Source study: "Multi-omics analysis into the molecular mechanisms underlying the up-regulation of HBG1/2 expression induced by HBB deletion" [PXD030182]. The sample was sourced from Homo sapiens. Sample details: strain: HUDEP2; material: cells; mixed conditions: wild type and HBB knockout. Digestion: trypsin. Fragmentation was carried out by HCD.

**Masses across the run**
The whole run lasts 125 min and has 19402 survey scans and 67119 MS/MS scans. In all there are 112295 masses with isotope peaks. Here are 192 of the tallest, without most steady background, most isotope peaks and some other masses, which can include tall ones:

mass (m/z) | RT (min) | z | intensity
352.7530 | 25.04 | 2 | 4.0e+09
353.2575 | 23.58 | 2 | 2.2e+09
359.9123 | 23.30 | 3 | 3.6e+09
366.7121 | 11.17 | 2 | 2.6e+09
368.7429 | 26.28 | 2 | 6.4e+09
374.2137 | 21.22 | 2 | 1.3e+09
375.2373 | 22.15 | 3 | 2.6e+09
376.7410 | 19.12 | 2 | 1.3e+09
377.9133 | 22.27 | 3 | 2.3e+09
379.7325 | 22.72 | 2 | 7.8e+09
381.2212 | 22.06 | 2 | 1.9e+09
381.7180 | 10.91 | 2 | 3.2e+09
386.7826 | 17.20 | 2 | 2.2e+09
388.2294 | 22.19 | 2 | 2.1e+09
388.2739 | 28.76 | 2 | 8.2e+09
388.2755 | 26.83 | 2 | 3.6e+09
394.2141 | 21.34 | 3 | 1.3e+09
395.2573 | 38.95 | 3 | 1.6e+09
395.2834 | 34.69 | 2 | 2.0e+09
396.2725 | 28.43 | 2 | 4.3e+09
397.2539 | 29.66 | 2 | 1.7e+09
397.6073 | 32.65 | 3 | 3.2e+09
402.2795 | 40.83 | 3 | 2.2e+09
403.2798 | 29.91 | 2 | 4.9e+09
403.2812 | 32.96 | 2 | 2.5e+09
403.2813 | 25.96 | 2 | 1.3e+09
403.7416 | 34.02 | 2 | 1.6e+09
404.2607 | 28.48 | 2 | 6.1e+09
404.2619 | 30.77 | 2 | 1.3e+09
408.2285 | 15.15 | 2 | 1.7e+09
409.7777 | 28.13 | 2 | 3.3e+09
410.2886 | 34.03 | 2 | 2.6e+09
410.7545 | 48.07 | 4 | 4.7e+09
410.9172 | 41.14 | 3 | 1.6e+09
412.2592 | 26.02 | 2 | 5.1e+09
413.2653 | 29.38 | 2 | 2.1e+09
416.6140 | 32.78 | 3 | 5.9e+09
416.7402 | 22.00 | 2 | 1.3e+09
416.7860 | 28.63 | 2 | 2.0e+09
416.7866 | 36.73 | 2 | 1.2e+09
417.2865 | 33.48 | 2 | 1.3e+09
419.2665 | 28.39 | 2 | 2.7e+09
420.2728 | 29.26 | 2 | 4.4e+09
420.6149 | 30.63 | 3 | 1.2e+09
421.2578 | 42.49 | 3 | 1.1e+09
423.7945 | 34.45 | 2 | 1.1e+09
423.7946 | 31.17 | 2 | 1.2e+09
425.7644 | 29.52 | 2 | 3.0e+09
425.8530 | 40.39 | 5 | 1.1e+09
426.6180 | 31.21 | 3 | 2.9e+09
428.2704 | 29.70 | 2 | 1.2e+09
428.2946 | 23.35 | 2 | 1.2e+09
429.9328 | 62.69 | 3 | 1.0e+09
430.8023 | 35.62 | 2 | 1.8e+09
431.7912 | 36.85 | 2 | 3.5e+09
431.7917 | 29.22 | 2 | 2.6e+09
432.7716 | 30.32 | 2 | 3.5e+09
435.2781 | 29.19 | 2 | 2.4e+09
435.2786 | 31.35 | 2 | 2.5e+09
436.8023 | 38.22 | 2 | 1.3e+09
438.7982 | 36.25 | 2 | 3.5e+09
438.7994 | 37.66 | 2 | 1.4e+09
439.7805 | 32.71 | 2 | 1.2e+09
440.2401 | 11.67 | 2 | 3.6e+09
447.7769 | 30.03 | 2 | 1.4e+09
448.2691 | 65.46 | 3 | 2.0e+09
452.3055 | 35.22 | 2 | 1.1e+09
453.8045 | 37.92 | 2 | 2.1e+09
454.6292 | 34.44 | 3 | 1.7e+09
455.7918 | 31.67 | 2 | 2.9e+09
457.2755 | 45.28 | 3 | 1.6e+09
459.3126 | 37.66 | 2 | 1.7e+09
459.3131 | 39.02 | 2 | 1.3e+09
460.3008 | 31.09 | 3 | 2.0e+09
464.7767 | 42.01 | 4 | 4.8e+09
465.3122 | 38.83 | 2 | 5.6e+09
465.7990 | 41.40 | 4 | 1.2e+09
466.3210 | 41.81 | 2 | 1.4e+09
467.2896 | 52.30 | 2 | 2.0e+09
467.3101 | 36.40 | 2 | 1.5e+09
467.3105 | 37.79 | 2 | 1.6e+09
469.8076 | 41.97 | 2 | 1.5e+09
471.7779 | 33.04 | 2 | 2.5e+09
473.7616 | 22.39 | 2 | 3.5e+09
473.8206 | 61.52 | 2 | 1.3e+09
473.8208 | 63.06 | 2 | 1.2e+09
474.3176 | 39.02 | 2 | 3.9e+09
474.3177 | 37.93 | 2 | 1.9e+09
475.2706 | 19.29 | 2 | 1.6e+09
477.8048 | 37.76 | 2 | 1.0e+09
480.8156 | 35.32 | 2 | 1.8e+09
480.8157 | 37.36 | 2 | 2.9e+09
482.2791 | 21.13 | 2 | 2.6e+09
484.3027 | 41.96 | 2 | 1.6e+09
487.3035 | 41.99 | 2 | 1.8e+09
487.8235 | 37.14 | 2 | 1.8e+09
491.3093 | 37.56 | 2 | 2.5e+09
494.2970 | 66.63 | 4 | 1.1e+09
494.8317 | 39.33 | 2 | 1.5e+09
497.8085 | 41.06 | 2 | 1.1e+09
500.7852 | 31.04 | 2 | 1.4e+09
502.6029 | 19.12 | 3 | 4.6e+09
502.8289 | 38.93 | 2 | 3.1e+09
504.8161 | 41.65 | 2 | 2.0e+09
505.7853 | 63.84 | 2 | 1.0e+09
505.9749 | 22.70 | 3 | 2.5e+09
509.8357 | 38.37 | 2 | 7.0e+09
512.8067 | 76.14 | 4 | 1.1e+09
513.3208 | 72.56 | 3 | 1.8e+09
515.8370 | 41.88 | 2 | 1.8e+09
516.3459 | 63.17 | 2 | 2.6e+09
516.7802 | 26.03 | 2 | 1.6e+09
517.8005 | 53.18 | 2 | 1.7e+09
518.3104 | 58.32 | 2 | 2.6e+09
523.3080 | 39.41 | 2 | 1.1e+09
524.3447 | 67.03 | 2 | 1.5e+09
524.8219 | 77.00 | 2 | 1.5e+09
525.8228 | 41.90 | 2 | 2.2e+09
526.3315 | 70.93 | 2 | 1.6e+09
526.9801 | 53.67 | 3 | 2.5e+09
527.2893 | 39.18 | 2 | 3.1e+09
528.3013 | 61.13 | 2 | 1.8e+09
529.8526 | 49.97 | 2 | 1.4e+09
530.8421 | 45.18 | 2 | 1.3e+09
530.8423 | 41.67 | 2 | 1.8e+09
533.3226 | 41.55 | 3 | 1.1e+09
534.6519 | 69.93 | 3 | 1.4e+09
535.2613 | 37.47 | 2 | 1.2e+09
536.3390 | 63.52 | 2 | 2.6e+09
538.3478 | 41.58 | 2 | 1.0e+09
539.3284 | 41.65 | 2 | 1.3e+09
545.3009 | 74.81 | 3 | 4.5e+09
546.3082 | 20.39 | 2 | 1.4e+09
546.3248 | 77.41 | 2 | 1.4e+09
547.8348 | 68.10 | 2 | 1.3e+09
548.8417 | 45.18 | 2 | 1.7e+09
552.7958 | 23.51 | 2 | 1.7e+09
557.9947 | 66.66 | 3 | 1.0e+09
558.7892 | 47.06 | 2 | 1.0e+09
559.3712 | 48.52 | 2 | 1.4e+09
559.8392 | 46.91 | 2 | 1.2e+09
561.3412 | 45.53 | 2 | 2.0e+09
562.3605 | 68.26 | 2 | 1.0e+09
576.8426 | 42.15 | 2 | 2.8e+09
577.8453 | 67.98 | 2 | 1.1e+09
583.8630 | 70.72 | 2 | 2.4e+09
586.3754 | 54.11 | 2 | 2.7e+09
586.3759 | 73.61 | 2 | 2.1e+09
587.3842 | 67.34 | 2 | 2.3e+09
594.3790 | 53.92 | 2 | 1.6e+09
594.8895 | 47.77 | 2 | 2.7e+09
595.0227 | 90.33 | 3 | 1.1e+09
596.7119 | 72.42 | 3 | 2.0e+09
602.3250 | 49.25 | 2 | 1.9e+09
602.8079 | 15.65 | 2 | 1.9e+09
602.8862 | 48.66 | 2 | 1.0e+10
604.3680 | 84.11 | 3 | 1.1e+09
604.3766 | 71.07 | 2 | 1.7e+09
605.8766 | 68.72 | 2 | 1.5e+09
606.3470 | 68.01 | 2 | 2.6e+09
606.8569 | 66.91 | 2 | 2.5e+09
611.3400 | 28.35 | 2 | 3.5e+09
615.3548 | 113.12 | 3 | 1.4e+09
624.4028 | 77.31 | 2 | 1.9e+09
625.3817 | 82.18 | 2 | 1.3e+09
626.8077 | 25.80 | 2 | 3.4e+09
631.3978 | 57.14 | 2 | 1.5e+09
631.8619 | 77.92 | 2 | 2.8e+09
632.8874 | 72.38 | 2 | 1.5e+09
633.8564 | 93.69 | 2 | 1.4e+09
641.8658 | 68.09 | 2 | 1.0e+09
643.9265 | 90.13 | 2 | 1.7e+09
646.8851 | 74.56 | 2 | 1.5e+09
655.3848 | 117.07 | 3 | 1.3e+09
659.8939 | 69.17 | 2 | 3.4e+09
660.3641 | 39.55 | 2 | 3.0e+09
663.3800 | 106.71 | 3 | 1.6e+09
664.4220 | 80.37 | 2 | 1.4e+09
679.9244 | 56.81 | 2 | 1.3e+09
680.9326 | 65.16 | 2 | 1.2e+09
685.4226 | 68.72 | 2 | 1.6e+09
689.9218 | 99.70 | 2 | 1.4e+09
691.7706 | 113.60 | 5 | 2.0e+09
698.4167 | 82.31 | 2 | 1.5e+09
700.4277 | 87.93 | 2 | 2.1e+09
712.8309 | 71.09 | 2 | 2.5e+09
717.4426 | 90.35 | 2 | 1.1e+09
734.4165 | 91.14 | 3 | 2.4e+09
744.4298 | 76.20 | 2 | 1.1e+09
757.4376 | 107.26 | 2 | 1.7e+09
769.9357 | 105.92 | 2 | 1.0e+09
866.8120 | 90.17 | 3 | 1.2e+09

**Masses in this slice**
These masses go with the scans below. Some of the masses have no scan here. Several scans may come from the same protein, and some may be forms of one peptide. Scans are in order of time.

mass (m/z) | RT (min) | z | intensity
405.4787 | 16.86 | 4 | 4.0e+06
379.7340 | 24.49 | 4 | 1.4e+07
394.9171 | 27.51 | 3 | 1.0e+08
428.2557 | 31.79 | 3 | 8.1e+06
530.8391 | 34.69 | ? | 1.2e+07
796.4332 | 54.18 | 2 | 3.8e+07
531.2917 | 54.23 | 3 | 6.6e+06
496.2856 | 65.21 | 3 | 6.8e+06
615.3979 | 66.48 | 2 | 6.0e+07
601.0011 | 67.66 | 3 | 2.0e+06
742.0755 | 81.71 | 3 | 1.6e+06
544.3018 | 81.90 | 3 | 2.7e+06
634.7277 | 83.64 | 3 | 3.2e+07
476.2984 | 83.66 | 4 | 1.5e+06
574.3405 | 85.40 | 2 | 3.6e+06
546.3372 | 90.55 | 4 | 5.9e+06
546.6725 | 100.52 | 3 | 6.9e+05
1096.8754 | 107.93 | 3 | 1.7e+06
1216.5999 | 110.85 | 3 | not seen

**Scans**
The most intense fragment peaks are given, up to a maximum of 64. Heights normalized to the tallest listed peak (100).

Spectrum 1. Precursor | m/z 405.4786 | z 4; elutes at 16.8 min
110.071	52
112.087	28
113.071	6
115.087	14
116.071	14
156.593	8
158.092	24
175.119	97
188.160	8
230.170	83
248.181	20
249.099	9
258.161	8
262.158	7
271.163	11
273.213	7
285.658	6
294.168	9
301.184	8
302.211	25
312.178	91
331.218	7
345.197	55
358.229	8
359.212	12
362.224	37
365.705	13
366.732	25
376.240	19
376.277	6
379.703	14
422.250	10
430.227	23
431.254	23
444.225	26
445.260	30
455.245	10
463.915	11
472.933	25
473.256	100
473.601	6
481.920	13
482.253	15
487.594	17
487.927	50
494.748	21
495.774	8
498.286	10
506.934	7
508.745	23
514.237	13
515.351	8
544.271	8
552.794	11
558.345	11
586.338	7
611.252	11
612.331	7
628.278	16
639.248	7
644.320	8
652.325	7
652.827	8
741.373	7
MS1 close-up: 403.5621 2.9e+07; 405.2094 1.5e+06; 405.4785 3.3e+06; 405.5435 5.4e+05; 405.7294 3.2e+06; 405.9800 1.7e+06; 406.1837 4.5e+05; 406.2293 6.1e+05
Identified fragments:
* 175.12 = y1
* 302.21 = y3++
* 366.73 = y4++
* 431.25 = y5++
* 495.77 = y6++
* 552.79 = y7++
* 359.21 = b1
* 258.16 = b2++
* 379.70 = b4++
* 444.23 = b5++
* 508.75 = b6++
* 158.09 = y1-NH3
* 515.35 = y2-NH3
* 422.25 = y5-H2O++
* 498.29 = b2-NH3
* 612.33 = b3-NH3
* 741.37 = b4-NH3
* 331.22 = a1
* 558.35 = int(EAK[+229.1629])
* 112.09 = imm. R-NH3
* 230.17 = whole tag
Assignment: [+229.1629]-ERNEEEAK[+229.1629]R (confident)
Source protein: Serine/Arginine-related protein 53 (RSRC1, Q96IZ7)

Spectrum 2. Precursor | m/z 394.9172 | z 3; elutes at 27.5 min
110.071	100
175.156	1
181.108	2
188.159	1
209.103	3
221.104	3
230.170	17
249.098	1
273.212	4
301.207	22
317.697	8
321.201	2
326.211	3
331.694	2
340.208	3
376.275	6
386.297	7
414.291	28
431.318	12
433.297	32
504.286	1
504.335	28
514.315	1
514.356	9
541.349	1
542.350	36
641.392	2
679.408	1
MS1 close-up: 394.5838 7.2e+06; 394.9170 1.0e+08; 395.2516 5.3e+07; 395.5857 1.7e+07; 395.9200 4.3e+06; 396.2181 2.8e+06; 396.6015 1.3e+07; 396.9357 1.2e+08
Identified fragments:
* 376.28 = y1
* 433.30 = y2
* 504.34 = y3
* 641.39 = y4
* 321.20 = y4++
* 301.21 = b1
* 414.29 = b2
* 542.35 = b3
* 679.41 = b4
* 340.21 = b4++
* 331.69 = b4-NH3++
* 273.21 = a1
* 386.30 = a2
* 514.36 = a3
* 181.11 = int(HA-CO)
* 209.10 = int(HA)
* 110.07 = imm. H
* 230.17 = whole tag
Assignment: [+229.1629]-ALQHAGK[+229.1629] (confident)
Source protein: Wings apart-like protein homolog (WAPL, Q7Z5K2)

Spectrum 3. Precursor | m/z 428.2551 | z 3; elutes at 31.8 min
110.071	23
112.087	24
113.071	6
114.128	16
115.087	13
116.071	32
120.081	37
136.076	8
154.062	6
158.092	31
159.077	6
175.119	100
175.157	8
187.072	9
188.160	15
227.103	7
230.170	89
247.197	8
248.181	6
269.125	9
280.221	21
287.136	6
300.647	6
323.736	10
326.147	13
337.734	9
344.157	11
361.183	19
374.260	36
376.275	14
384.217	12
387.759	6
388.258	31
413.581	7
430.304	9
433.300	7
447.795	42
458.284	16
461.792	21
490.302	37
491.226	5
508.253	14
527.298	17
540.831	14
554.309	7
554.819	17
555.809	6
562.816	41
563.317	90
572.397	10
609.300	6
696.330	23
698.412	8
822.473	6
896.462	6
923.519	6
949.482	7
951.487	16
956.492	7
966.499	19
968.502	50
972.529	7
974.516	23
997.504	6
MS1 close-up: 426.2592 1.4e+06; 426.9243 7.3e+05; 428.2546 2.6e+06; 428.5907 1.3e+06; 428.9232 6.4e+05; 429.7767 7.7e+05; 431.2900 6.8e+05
Identified fragments:
* 175.12 = y1
* 361.18 = y3
* 508.25 = y4
* 609.30 = y5
* 696.33 = y6
* 337.73 = b2++
* 388.26 = b3++
* 461.79 = b4++
* 490.30 = b5++
* 554.82 = b6++
* 158.09 = y1-NH3
* 287.14 = y2-NH3
* 344.16 = y3-NH3
* 491.23 = y4-NH3
* 112.09 = imm. R-NH3
* 120.08 = imm. F
* 230.17 = whole tag
Assignment: [+229.1629]-K[+229.1629]STFGER (confident)
Source protein: Ribonucleoside-diphosphate reductase subunit M2 B (RRM2B, Q7LG56)

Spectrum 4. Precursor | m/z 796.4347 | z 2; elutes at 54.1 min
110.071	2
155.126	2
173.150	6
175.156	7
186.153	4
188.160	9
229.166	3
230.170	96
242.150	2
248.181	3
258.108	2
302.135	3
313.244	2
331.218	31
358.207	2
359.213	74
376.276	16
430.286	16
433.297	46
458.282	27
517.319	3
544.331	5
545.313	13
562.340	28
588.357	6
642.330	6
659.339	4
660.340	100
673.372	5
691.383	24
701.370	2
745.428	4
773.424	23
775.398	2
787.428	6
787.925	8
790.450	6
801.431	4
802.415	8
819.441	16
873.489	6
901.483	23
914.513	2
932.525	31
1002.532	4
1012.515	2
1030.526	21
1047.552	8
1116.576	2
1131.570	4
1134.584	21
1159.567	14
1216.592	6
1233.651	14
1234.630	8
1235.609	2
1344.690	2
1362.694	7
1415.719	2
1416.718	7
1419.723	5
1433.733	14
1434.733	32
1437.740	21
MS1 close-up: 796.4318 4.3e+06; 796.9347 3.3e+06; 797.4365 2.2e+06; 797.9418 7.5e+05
Identified fragments:
* 376.28 = y1
* 433.30 = y2
* 562.34 = y3
* 691.38 = y4
* 819.44 = y5
* 932.53 = y6
* 1047.55 = y7
* 1134.58 = y8
* 1233.65 = y9
* 359.21 = b1
* 458.28 = b2
* 545.31 = b3
* 660.34 = b4
* 773.42 = b5
* 901.48 = b6
* 1030.53 = b7
* 1159.57 = b8
* 1216.59 = b9
* 544.33 = y3-H2O
* 673.37 = y4-H2O
* 801.43 = y5-H2O
* 802.42 = y5-NH3
* 914.51 = y6-H2O
* 1116.58 = y8-H2O
* 642.33 = b4-H2O
* 1012.52 = b7-H2O
* 331.22 = a1
* 430.29 = a2
* 517.32 = a3
* 745.43 = a5
* 873.49 = a6
* 1002.53 = a7
* 1131.57 = a8
* 787.43 = parent-H2O++
* 787.93 = parent-NH3++
* 242.15 = int(LQ)
* 258.11 = int(QE)
* 302.14 = int(VSD)
* 230.17 = whole tag
Assignment: [+229.1629]-EVSDLQEEGK[+229.1629] (confident)
Source protein: Beta-parvin (PARVB, Q9HBI1)

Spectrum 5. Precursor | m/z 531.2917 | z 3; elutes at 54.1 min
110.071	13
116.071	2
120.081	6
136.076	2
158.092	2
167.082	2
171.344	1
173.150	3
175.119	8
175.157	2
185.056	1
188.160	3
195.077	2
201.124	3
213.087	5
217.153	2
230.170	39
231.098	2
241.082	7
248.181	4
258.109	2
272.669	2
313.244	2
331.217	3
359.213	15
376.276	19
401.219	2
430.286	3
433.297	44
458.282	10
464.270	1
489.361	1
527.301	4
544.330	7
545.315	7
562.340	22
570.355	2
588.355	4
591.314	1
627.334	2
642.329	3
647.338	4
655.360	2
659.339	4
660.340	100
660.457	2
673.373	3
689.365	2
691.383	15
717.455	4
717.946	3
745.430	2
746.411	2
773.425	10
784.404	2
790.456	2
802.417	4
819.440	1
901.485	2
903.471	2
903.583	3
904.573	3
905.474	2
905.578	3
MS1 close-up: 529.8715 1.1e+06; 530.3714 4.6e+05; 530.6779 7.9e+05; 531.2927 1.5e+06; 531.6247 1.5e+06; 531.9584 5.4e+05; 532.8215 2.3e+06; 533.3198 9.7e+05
The same neutral mass as scan 4, at another charge and at about the same time. Recurring here: scan 4's b4, b5, b6, y1, y2, y3, y4 and y5.
Identified fragments:
* 376.28 = y1
* 433.30 = y2
* 217.15 = y2++
* 562.34 = y3
* 691.38 = y4
* 819.44 = y5
* 359.21 = b1
* 458.28 = b2
* 545.32 = b3
* 660.34 = b4
* 773.43 = b5
* 901.49 = b6
* 544.33 = y3-H2O
* 272.67 = y3-H2O++
* 673.37 = y4-H2O
* 802.42 = y5-NH3
* 401.22 = y5-H2O++
* 527.30 = b3-H2O
* 642.33 = b4-H2O
* 331.22 = a1
* 430.29 = a2
* 745.43 = a5
* 258.11 = int(QE)
* 230.17 = whole tag
Assignment: [+229.1629]-EVSDLQEEGK[+229.1629] (confident)
Source protein: Beta-parvin (PARVB, Q9HBI1)

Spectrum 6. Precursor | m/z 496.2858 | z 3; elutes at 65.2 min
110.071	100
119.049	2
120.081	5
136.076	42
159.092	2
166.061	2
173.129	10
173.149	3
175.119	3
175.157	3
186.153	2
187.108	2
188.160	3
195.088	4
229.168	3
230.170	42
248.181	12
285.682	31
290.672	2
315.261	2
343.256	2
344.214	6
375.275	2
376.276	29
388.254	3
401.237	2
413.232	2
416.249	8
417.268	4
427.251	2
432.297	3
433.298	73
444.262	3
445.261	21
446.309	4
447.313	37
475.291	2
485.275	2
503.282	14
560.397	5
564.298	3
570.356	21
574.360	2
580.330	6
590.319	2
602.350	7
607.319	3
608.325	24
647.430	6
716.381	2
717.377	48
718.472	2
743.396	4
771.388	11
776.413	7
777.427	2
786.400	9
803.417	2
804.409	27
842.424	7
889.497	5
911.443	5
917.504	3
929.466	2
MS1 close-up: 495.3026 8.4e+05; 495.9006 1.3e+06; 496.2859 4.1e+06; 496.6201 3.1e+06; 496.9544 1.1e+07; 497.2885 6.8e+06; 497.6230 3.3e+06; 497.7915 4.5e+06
Identified fragments:
* 376.28 = y1
* 433.30 = y2
* 570.36 = y3
* 285.68 = y3++
* 416.25 = b1
* 503.28 = b2
* 602.35 = b3
* 717.38 = b4
* 804.41 = b5
* 485.28 = b2-H2O
* 786.40 = b5-H2O
* 388.25 = a1
* 475.29 = a2
* 574.36 = a3
* 776.41 = a5
* 187.11 = int(SV)
* 195.09 = int(HG)
* 110.07 = imm. H
* 159.09 = imm. W
* 230.17 = whole tag
Assignment: [+229.1629]-WSVDSIHGK[+229.1629] (confident)
Source protein: Beta-parvin (PARVB, Q9HBI1)

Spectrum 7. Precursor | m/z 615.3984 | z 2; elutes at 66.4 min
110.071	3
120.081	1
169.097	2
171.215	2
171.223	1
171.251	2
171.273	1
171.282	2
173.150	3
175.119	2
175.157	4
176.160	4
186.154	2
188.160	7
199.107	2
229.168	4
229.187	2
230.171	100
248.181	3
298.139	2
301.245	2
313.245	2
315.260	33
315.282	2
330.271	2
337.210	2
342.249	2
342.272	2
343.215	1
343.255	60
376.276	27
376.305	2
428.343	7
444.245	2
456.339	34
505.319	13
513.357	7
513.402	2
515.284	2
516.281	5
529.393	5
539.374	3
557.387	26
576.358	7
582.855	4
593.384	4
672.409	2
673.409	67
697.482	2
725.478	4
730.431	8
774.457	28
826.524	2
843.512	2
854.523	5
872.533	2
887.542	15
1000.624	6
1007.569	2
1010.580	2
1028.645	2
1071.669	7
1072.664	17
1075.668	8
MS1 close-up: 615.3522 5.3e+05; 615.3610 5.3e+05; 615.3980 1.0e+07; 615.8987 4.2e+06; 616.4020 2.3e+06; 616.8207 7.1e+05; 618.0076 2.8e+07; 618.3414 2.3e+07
Identified fragments:
* 376.28 = y1
* 505.32 = y2
* 576.36 = y3
* 673.41 = y4
* 337.21 = y4++
* 774.46 = y5
* 887.54 = y6
* 343.26 = b1
* 456.34 = b2
* 557.39 = b3
* 725.48 = b5
* 854.52 = b6
* 539.37 = b3-H2O
* 315.26 = a1
* 428.34 = a2
* 529.39 = a3
* 697.48 = a5
* 826.52 = a6
* 169.10 = int(PA)
* 199.11 = int(TP)
* 298.14 = int(PAE)
* 230.17 = whole tag
Assignment: [+229.1629]-LITPAEK[+229.1629] (confident)
Source protein: BRO1 domain-containing protein BROX (BROX, Q5VW32)

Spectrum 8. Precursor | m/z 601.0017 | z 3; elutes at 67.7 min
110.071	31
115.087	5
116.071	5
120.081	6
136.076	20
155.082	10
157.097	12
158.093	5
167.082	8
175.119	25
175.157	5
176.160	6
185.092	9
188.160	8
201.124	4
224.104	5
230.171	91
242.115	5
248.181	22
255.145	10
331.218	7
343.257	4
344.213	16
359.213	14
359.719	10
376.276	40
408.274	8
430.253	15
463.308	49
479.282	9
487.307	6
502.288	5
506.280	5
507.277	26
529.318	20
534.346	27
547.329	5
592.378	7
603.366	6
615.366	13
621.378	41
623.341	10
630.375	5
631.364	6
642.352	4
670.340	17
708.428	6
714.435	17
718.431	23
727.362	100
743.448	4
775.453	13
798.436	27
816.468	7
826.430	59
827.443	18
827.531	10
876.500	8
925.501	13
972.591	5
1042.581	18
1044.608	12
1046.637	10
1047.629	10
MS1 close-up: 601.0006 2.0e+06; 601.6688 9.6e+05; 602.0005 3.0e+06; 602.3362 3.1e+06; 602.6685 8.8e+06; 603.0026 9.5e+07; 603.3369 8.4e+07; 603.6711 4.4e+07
Identified fragments:
* 376.28 = y1
* 463.31 = y2
* 534.35 = y3
* 621.38 = y4
* 718.43 = y5
* 359.72 = y5++
* 775.45 = y6
* 876.50 = y7
* 344.21 = b1
* 507.28 = b2
* 670.34 = b3
* 727.36 = b4
* 826.43 = b5
* 925.50 = b6
* 603.37 = y4-H2O
* 479.28 = a2
* 642.35 = a3
* 798.44 = a5
* 155.08 = int(GP)
* 157.10 = int(GV)
* 167.08 = int(PS-H2O)
* 185.09 = int(PS)
* 201.12 = int(VT)
* 224.10 = int(GPS-H2O)
* 242.12 = int(GPS)
* 136.08 = imm. Y
* 230.17 = whole tag
Assignment: [+229.1629]-NYYGVVTGPSASK[+229.1629] (confident)
Source protein: BRO1 domain-containing protein BROX (BROX, Q5VW32)

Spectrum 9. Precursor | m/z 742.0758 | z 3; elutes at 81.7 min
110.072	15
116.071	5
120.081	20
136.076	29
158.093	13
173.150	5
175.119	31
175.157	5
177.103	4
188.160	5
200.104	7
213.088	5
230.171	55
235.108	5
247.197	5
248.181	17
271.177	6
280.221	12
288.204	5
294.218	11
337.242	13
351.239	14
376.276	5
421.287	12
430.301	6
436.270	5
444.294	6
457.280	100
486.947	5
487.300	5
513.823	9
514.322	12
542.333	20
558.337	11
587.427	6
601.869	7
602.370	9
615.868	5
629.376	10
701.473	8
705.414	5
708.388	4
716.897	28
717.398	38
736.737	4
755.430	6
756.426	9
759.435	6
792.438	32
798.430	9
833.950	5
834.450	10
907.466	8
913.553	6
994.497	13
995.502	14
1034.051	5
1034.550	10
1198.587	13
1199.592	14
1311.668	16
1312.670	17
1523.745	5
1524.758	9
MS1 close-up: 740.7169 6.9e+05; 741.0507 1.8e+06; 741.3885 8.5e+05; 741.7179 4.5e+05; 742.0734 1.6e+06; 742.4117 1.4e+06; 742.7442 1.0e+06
Identified fragments:
* 175.12 = y1
* 288.20 = y2
* 487.30 = y4
* 558.34 = y5
* 629.38 = y6
* 792.44 = y7
* 907.47 = y8
* 994.50 = y9
* 1198.59 = y11
* 1311.67 = y12
* 1523.75 = y14
* 587.43 = b1
* 294.22 = b1++
* 701.47 = b2
* 351.24 = b2++
* 913.55 = b4
* 457.28 = b4++
* 513.82 = b5++
* 542.33 = b6++
* 615.87 = b7++
* 716.90 = b9++
* 798.43 = b10++
* 833.95 = b11++
* 158.09 = y1-NH3
* 271.18 = y2-NH3
* 708.39 = b9-NH3++
* 200.10 = int(AQ)
* 213.09 = int(PD)
* 235.11 = int(FS)
* 120.08 = imm. F
* 136.08 = imm. Y
* 230.17 = whole tag
* 717.40 = b9++ 13C
* 995.50 = y9 13C
* 1199.59 = y11 13C
* 1312.67 = y12 13C
* 1524.76 = y14 13C
Assignment: [+229.1629]-K[+229.1629]NPDLGFSDYAAAQLR (confident)
Source protein: Pre-mRNA-splicing factor SYF2 (SYF2, O95926)

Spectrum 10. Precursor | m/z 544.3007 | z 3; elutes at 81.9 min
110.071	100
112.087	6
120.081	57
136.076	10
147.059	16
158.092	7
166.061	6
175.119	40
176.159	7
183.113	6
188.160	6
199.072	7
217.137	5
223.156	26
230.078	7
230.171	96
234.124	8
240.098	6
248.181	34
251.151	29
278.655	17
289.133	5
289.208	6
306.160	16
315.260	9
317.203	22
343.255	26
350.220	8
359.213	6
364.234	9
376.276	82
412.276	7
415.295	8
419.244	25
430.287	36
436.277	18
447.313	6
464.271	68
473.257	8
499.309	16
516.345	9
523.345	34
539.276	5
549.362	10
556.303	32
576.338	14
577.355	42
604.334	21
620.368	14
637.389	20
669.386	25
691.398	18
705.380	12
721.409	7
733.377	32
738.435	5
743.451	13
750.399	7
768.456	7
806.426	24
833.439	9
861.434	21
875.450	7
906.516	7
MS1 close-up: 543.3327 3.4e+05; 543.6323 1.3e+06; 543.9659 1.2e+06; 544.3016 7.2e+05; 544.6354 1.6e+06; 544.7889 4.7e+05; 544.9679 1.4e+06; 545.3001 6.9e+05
Identified fragments:
* 376.28 = y1
* 523.35 = y2
* 637.39 = y3
* 738.44 = y4
* 317.20 = b1
* 464.27 = b2
* 577.36 = b3
* 691.40 = b4
* 806.43 = b5
* 721.41 = y4-NH3
* 875.45 = b6-H2O
* 289.21 = a1
* 436.28 = a2
* 549.36 = a3
* 120.08 = imm. F
* 230.17 = whole tag
Assignment: [+229.1629]-SFLNDSTNFK[+229.1629] (confident)
Source protein: DCN1-like protein 4 (DCUN1D4, Q92564)

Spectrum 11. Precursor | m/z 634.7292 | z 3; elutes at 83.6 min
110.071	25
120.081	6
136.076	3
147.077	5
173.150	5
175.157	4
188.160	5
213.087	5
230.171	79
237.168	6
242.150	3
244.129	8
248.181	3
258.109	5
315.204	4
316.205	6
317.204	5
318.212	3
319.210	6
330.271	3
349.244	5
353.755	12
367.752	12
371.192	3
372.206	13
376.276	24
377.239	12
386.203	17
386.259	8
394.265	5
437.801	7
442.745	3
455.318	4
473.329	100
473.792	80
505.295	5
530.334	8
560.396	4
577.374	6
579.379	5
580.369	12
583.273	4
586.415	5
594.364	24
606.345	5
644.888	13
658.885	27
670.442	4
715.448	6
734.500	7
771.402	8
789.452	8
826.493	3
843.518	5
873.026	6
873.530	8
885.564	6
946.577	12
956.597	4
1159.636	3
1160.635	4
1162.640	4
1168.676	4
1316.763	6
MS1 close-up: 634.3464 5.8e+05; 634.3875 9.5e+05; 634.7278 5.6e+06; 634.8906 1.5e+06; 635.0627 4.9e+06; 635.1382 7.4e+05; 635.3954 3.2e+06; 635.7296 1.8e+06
Identified fragments:
* 376.28 = y1
* 473.33 = y2
* 237.17 = y2++
* 586.42 = y3
* 843.52 = y5
* 956.60 = y6
* 1168.68 = y8
* 377.24 = b1
* 734.50 = b2
* 367.75 = b2++
* 946.58 = b4
* 473.79 = b4++
* 530.33 = b5++
* 594.36 = b6++
* 1316.76 = b7
* 658.89 = b7++
* 455.32 = y2-H2O
* 826.49 = y5-NH3
* 349.24 = a1
* 213.09 = int(PD)
* 242.15 = int(IQ)
* 258.11 = int(QE)
* 371.19 = int(IQE)
* 583.27 = int(PDIQE)
* 120.08 = imm. F
* 230.17 = whole tag
Assignment: [+229.1629]-FK[+229.1629]PDIQEIPK[+229.1629] (confident)
Source protein: Wings apart-like protein homolog (WAPL, Q7Z5K2)

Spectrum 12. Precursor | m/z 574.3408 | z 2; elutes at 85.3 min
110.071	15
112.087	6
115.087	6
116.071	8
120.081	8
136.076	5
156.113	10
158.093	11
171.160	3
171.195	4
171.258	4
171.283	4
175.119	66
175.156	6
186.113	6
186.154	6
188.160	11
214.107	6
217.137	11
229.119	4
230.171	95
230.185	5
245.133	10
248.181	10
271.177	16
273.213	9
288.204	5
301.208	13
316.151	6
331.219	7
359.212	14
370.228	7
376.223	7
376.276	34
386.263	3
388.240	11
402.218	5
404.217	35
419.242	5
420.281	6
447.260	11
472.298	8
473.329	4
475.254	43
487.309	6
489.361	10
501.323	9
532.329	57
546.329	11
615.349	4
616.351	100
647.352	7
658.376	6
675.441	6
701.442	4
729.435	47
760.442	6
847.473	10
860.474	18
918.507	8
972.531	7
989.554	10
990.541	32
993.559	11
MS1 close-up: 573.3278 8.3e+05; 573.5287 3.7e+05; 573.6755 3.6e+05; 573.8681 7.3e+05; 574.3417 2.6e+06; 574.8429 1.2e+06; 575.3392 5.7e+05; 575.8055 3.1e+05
Identified fragments:
* 175.12 = y1
* 288.20 = y2
* 419.24 = y3
* 532.33 = y4
* 647.35 = y5
* 760.44 = y6
* 847.47 = y7
* 301.21 = b1
* 388.24 = b2
* 501.32 = b3
* 616.35 = b4
* 729.44 = b5
* 860.47 = b6
* 158.09 = y1-NH3
* 271.18 = y2-NH3
* 402.22 = y3-NH3
* 370.23 = b2-H2O
* 273.21 = a1
* 473.33 = a3
* 701.44 = a5
* 217.14 = int(LM-CO)
* 229.12 = int(LD)
* 245.13 = int(LM)
* 316.15 = int(SLD)
* 112.09 = imm. R-NH3
* 230.17 = whole tag
Assignment: [+229.1629]-ASLDLMIR (confident)
Source protein: Wings apart-like protein homolog (WAPL, Q7Z5K2)

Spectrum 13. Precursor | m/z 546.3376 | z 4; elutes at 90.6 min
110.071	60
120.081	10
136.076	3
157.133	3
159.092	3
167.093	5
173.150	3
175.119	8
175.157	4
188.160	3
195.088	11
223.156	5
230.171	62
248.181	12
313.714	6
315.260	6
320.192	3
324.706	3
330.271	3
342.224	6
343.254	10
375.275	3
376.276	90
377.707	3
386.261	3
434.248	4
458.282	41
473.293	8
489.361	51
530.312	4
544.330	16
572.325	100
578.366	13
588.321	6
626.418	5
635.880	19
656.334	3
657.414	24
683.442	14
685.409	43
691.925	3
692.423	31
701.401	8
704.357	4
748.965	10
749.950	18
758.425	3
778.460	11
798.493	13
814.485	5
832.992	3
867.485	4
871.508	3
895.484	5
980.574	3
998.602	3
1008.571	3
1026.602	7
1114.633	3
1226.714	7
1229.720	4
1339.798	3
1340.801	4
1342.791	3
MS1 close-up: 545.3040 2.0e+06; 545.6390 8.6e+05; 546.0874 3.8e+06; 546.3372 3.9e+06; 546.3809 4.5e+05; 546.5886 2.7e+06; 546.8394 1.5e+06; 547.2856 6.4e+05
Identified fragments:
* 376.28 = y1
* 489.36 = y2
* 626.42 = y3
* 313.71 = y3++
* 683.44 = y4
* 342.22 = y4++
* 578.37 = y6++
* 635.88 = y7++
* 748.97 = y9++
* 343.25 = b1
* 458.28 = b2
* 572.33 = b3
* 685.41 = b4
* 798.49 = b5
* 1026.60 = b7
* 749.95 = b9++
* 778.46 = b10++
* 315.26 = a1
* 544.33 = a3
* 657.41 = a4
* 167.09 = int(GH-CO)
* 195.09 = int(GH)
* 473.29 = int(DK[+229.1629])
* 530.31 = int(K[+229.1629]DG)
* 588.32 = int(DK[+229.1629]D)
* 701.40 = int(LDK[+229.1629]D)
* 110.07 = imm. H
* 230.17 = whole tag
Assignment: [+229.1629]-LDNILLDK[+229.1629]DGHIK[+229.1629] selected as M+1 (confident)
Source protein: Protein kinase C theta type (PRKCQ, Q04759)

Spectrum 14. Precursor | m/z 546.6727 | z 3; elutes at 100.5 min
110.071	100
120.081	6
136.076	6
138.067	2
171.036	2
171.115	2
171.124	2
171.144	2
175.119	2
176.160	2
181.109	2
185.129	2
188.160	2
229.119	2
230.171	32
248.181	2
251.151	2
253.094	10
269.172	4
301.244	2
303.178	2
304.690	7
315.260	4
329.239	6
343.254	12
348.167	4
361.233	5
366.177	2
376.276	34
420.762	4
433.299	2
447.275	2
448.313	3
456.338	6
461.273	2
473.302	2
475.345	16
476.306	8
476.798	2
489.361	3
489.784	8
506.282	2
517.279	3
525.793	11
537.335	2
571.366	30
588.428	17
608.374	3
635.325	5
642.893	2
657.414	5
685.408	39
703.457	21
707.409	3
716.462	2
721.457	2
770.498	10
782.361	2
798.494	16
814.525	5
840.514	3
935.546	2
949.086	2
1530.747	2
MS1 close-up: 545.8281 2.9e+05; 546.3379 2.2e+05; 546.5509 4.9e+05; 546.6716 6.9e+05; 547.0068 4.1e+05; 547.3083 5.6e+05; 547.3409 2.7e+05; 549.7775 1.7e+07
Identified fragments:
* 376.28 = y1
* 475.35 = y2
* 588.43 = y3
* 703.46 = y4
* 840.51 = y5
* 420.76 = y5++
* 343.25 = b1
* 456.34 = b2
* 571.37 = b3
* 685.41 = b4
* 798.49 = b5
* 935.55 = b6
* 525.79 = b7++
* 517.28 = b7-NH3++
* 315.26 = a1
* 657.41 = a4
* 770.50 = a5
* 229.12 = int(LD)
* 251.15 = int(LH)
* 253.09 = int(HD)
* 366.18 = int(LHD)
* 110.07 = imm. H
* 230.17 = whole tag
Assignment: [+229.1629]-LLDNLHDLVK[+229.1629] (confident)
Source protein: Progesterone receptor (PGR, P06401)

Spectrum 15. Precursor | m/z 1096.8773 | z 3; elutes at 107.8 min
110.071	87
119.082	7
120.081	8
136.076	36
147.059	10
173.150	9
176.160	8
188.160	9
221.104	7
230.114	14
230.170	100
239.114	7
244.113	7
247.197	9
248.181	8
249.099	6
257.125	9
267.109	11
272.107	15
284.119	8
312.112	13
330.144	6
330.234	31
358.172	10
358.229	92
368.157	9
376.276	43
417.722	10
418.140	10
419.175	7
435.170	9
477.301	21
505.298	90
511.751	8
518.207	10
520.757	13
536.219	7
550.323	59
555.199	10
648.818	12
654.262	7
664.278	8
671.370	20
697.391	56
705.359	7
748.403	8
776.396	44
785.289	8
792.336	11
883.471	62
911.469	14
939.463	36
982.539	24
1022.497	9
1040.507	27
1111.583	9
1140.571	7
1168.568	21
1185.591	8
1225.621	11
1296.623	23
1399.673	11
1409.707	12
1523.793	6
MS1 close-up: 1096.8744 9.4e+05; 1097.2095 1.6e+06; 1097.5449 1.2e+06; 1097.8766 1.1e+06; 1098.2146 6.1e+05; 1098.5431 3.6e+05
Identified fragments:
* 376.28 = y1
* 550.32 = y2
* 697.39 = y3
* 883.47 = y4
* 982.54 = y5
* 1111.58 = y6
* 1225.62 = y7
* 1399.67 = y8
* 358.23 = b1
* 505.30 = b2
* 776.40 = b4
* 939.46 = b5
* 1040.51 = b6
* 1168.57 = b7
* 1296.62 = b8
* 1409.71 = b9
* 1022.50 = b6-H2O
* 330.23 = a1
* 477.30 = a2
* 748.40 = a4
* 911.47 = a5
* 1140.57 = a7
* 230.11 = int(TQ)
* 239.11 = int(EH-CO)
* 244.11 = int(PC[+71.0371]-CO)
* 249.10 = int(EH-H2O)
* 257.13 = int(QQ)
* 267.11 = int(EH)
* 272.11 = int(PC[+71.0371])
* 284.12 = int(HC[+71.0371]-CO)
* 312.11 = int(HC[+71.0371])
* 358.17 = int(TQQ)
* 368.16 = int(TEH)
* 418.14 = int(C[+71.0371]NE)
* 419.18 = int(FPC[+71.0371])
* 435.17 = int(PC[+71.0371]Y)
* 536.22 = int(PC[+71.0371]YT)
* 555.20 = int(EHC[+71.0371]N)
* 664.28 = int(PC[+71.0371]YTQ)
* 792.34 = int(PC[+71.0371]YTQQ)
* 110.07 = imm. H
* 120.08 = imm. F
* 136.08 = imm. Y
* 230.17 = whole tag
Assignment: [+229.1629]-QFPC[+71.0371]YTQQILTEHC[+71.0371]NEVWFC[+71.0371]K[+229.1629] (probable)
Source protein: WD repeat-containing protein 26 (WDR26, Q9H7D7)

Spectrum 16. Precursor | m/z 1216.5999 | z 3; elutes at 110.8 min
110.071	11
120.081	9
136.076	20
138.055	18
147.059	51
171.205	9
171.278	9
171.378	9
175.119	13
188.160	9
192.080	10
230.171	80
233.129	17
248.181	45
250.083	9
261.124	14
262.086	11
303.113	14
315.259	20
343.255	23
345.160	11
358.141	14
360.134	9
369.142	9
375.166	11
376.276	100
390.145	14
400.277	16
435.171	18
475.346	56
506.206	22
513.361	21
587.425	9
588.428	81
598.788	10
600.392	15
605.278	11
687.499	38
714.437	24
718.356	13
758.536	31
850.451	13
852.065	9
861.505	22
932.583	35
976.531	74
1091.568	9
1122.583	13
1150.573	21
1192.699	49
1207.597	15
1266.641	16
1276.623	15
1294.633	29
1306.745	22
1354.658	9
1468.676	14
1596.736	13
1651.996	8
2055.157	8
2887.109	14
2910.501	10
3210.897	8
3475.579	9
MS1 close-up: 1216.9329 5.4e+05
Identified fragments:
* 376.28 = y1
* 475.35 = y2
* 588.43 = y3
* 687.50 = y4
* 758.54 = y5
* 932.58 = y6
* 1192.70 = y8
* 1306.75 = y9
* 343.26 = b1
* 400.28 = b2
* 513.36 = b3
* 600.39 = b4
* 714.44 = b5
* 861.51 = b6
* 976.53 = b7
* 1150.57 = b8
* 1207.60 = b9
* 1294.63 = b10
* 1468.68 = b11
* 1596.74 = b12
* 1276.62 = b10-H2O
* 315.26 = a1
* 1122.58 = a8
* 1266.64 = a10
* 233.13 = int(PY-CO)
* 261.12 = int(PY)
* 262.09 = int(SC[+71.0371])
* 303.11 = int(C[+71.0371]Q)
* 345.16 = int(C[+71.0371]AV)
* 360.13 = int(C[+71.0371]QG)
* 375.17 = int(NPY)
* 390.15 = int(SC[+71.0371]Q)
* 435.17 = int(PYC[+71.0371])
* 506.21 = int(PYC[+71.0371]A)
* 605.28 = int(PYC[+71.0371]AV)
* 718.36 = int(PYC[+71.0371]AVL)
* 120.08 = imm. F
* 136.08 = imm. Y
* 230.17 = whole tag
Assignment: [+229.1629]-IGLSNFDC[+71.0371]GSC[+71.0371]QSC[+71.0371]QGEAVNPYC[+71.0371]AVLVK[+229.1629] (probable)
Source protein: Protein kinase C theta type (PRKCQ, Q04759)

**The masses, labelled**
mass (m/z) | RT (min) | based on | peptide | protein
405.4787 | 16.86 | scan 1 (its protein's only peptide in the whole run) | [+229.1629]-ERNEEEAK[+229.1629]R | RSRC1 (rests on one peptide)
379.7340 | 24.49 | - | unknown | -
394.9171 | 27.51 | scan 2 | [+229.1629]-ALQHAGK[+229.1629] | WAPL
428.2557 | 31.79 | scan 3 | [+229.1629]-K[+229.1629]STFGER | RRM2B
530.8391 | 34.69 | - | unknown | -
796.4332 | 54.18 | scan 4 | [+229.1629]-EVSDLQEEGK[+229.1629] | PARVB
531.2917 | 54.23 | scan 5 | [+229.1629]-EVSDLQEEGK[+229.1629] | PARVB
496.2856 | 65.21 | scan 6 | [+229.1629]-WSVDSIHGK[+229.1629] | PARVB
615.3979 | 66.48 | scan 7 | [+229.1629]-LITPAEK[+229.1629] | BROX
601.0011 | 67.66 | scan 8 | [+229.1629]-NYYGVVTGPSASK[+229.1629] | BROX
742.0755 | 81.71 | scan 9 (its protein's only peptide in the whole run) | [+229.1629]-K[+229.1629]NPDLGFSDYAAAQLR | SYF2 (rests on one peptide)
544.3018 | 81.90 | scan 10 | [+229.1629]-SFLNDSTNFK[+229.1629] | DCUN1D4
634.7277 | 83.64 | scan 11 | [+229.1629]-FK[+229.1629]PDIQEIPK[+229.1629] | WAPL
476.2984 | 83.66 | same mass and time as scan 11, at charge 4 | [+229.1629]-FK[+229.1629]PDIQEIPK[+229.1629] | WAPL
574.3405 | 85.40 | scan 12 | [+229.1629]-ASLDLMIR | WAPL
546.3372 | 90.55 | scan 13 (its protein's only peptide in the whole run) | [+229.1629]-LDNILLDK[+229.1629]DGHIK[+229.1629] selected as M+1 | PRKCQ (rests on one peptide)
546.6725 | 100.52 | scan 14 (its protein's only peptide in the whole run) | [+229.1629]-LLDNLHDLVK[+229.1629] | PGR (rests on one peptide)
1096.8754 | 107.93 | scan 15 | [+229.1629]-QFPC[+71.0371]YTQQILTEHC[+71.0371]NEVWFC[+71.0371]K[+229.1629] | WDR26
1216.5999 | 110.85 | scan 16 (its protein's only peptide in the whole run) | [+229.1629]-IGLSNFDC[+71.0371]GSC[+71.0371]QSC[+71.0371]QGEAVNPYC[+71.0371]AVLVK[+229.1629] | PRKCQ (rests on one peptide)

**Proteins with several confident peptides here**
- Scans 2, 11 and 12: 3 peptides of Wings apart-like protein homolog (WAPL, Q7Z5K2). These scans cover residues 51-60, 739-746 and 1108-1114 of its 1190 residues.
- Scans 4, 5 and 6: 2 peptides of Beta-parvin (PARVB, Q9HBI1). These scans cover residues 37-46 and 169-177 of its 364 residues.
- Scans 7 and 8: 2 peptides of BRO1 domain-containing protein BROX (BROX, Q5VW32). These scans cover residues 19-31 and 165-171 of its 411 residues.
- Scans 13 and 16: 2 peptides of Protein kinase C theta type (PRKCQ, Q04759). These scans cover residues 7-34 and 507-519 of its 706 residues.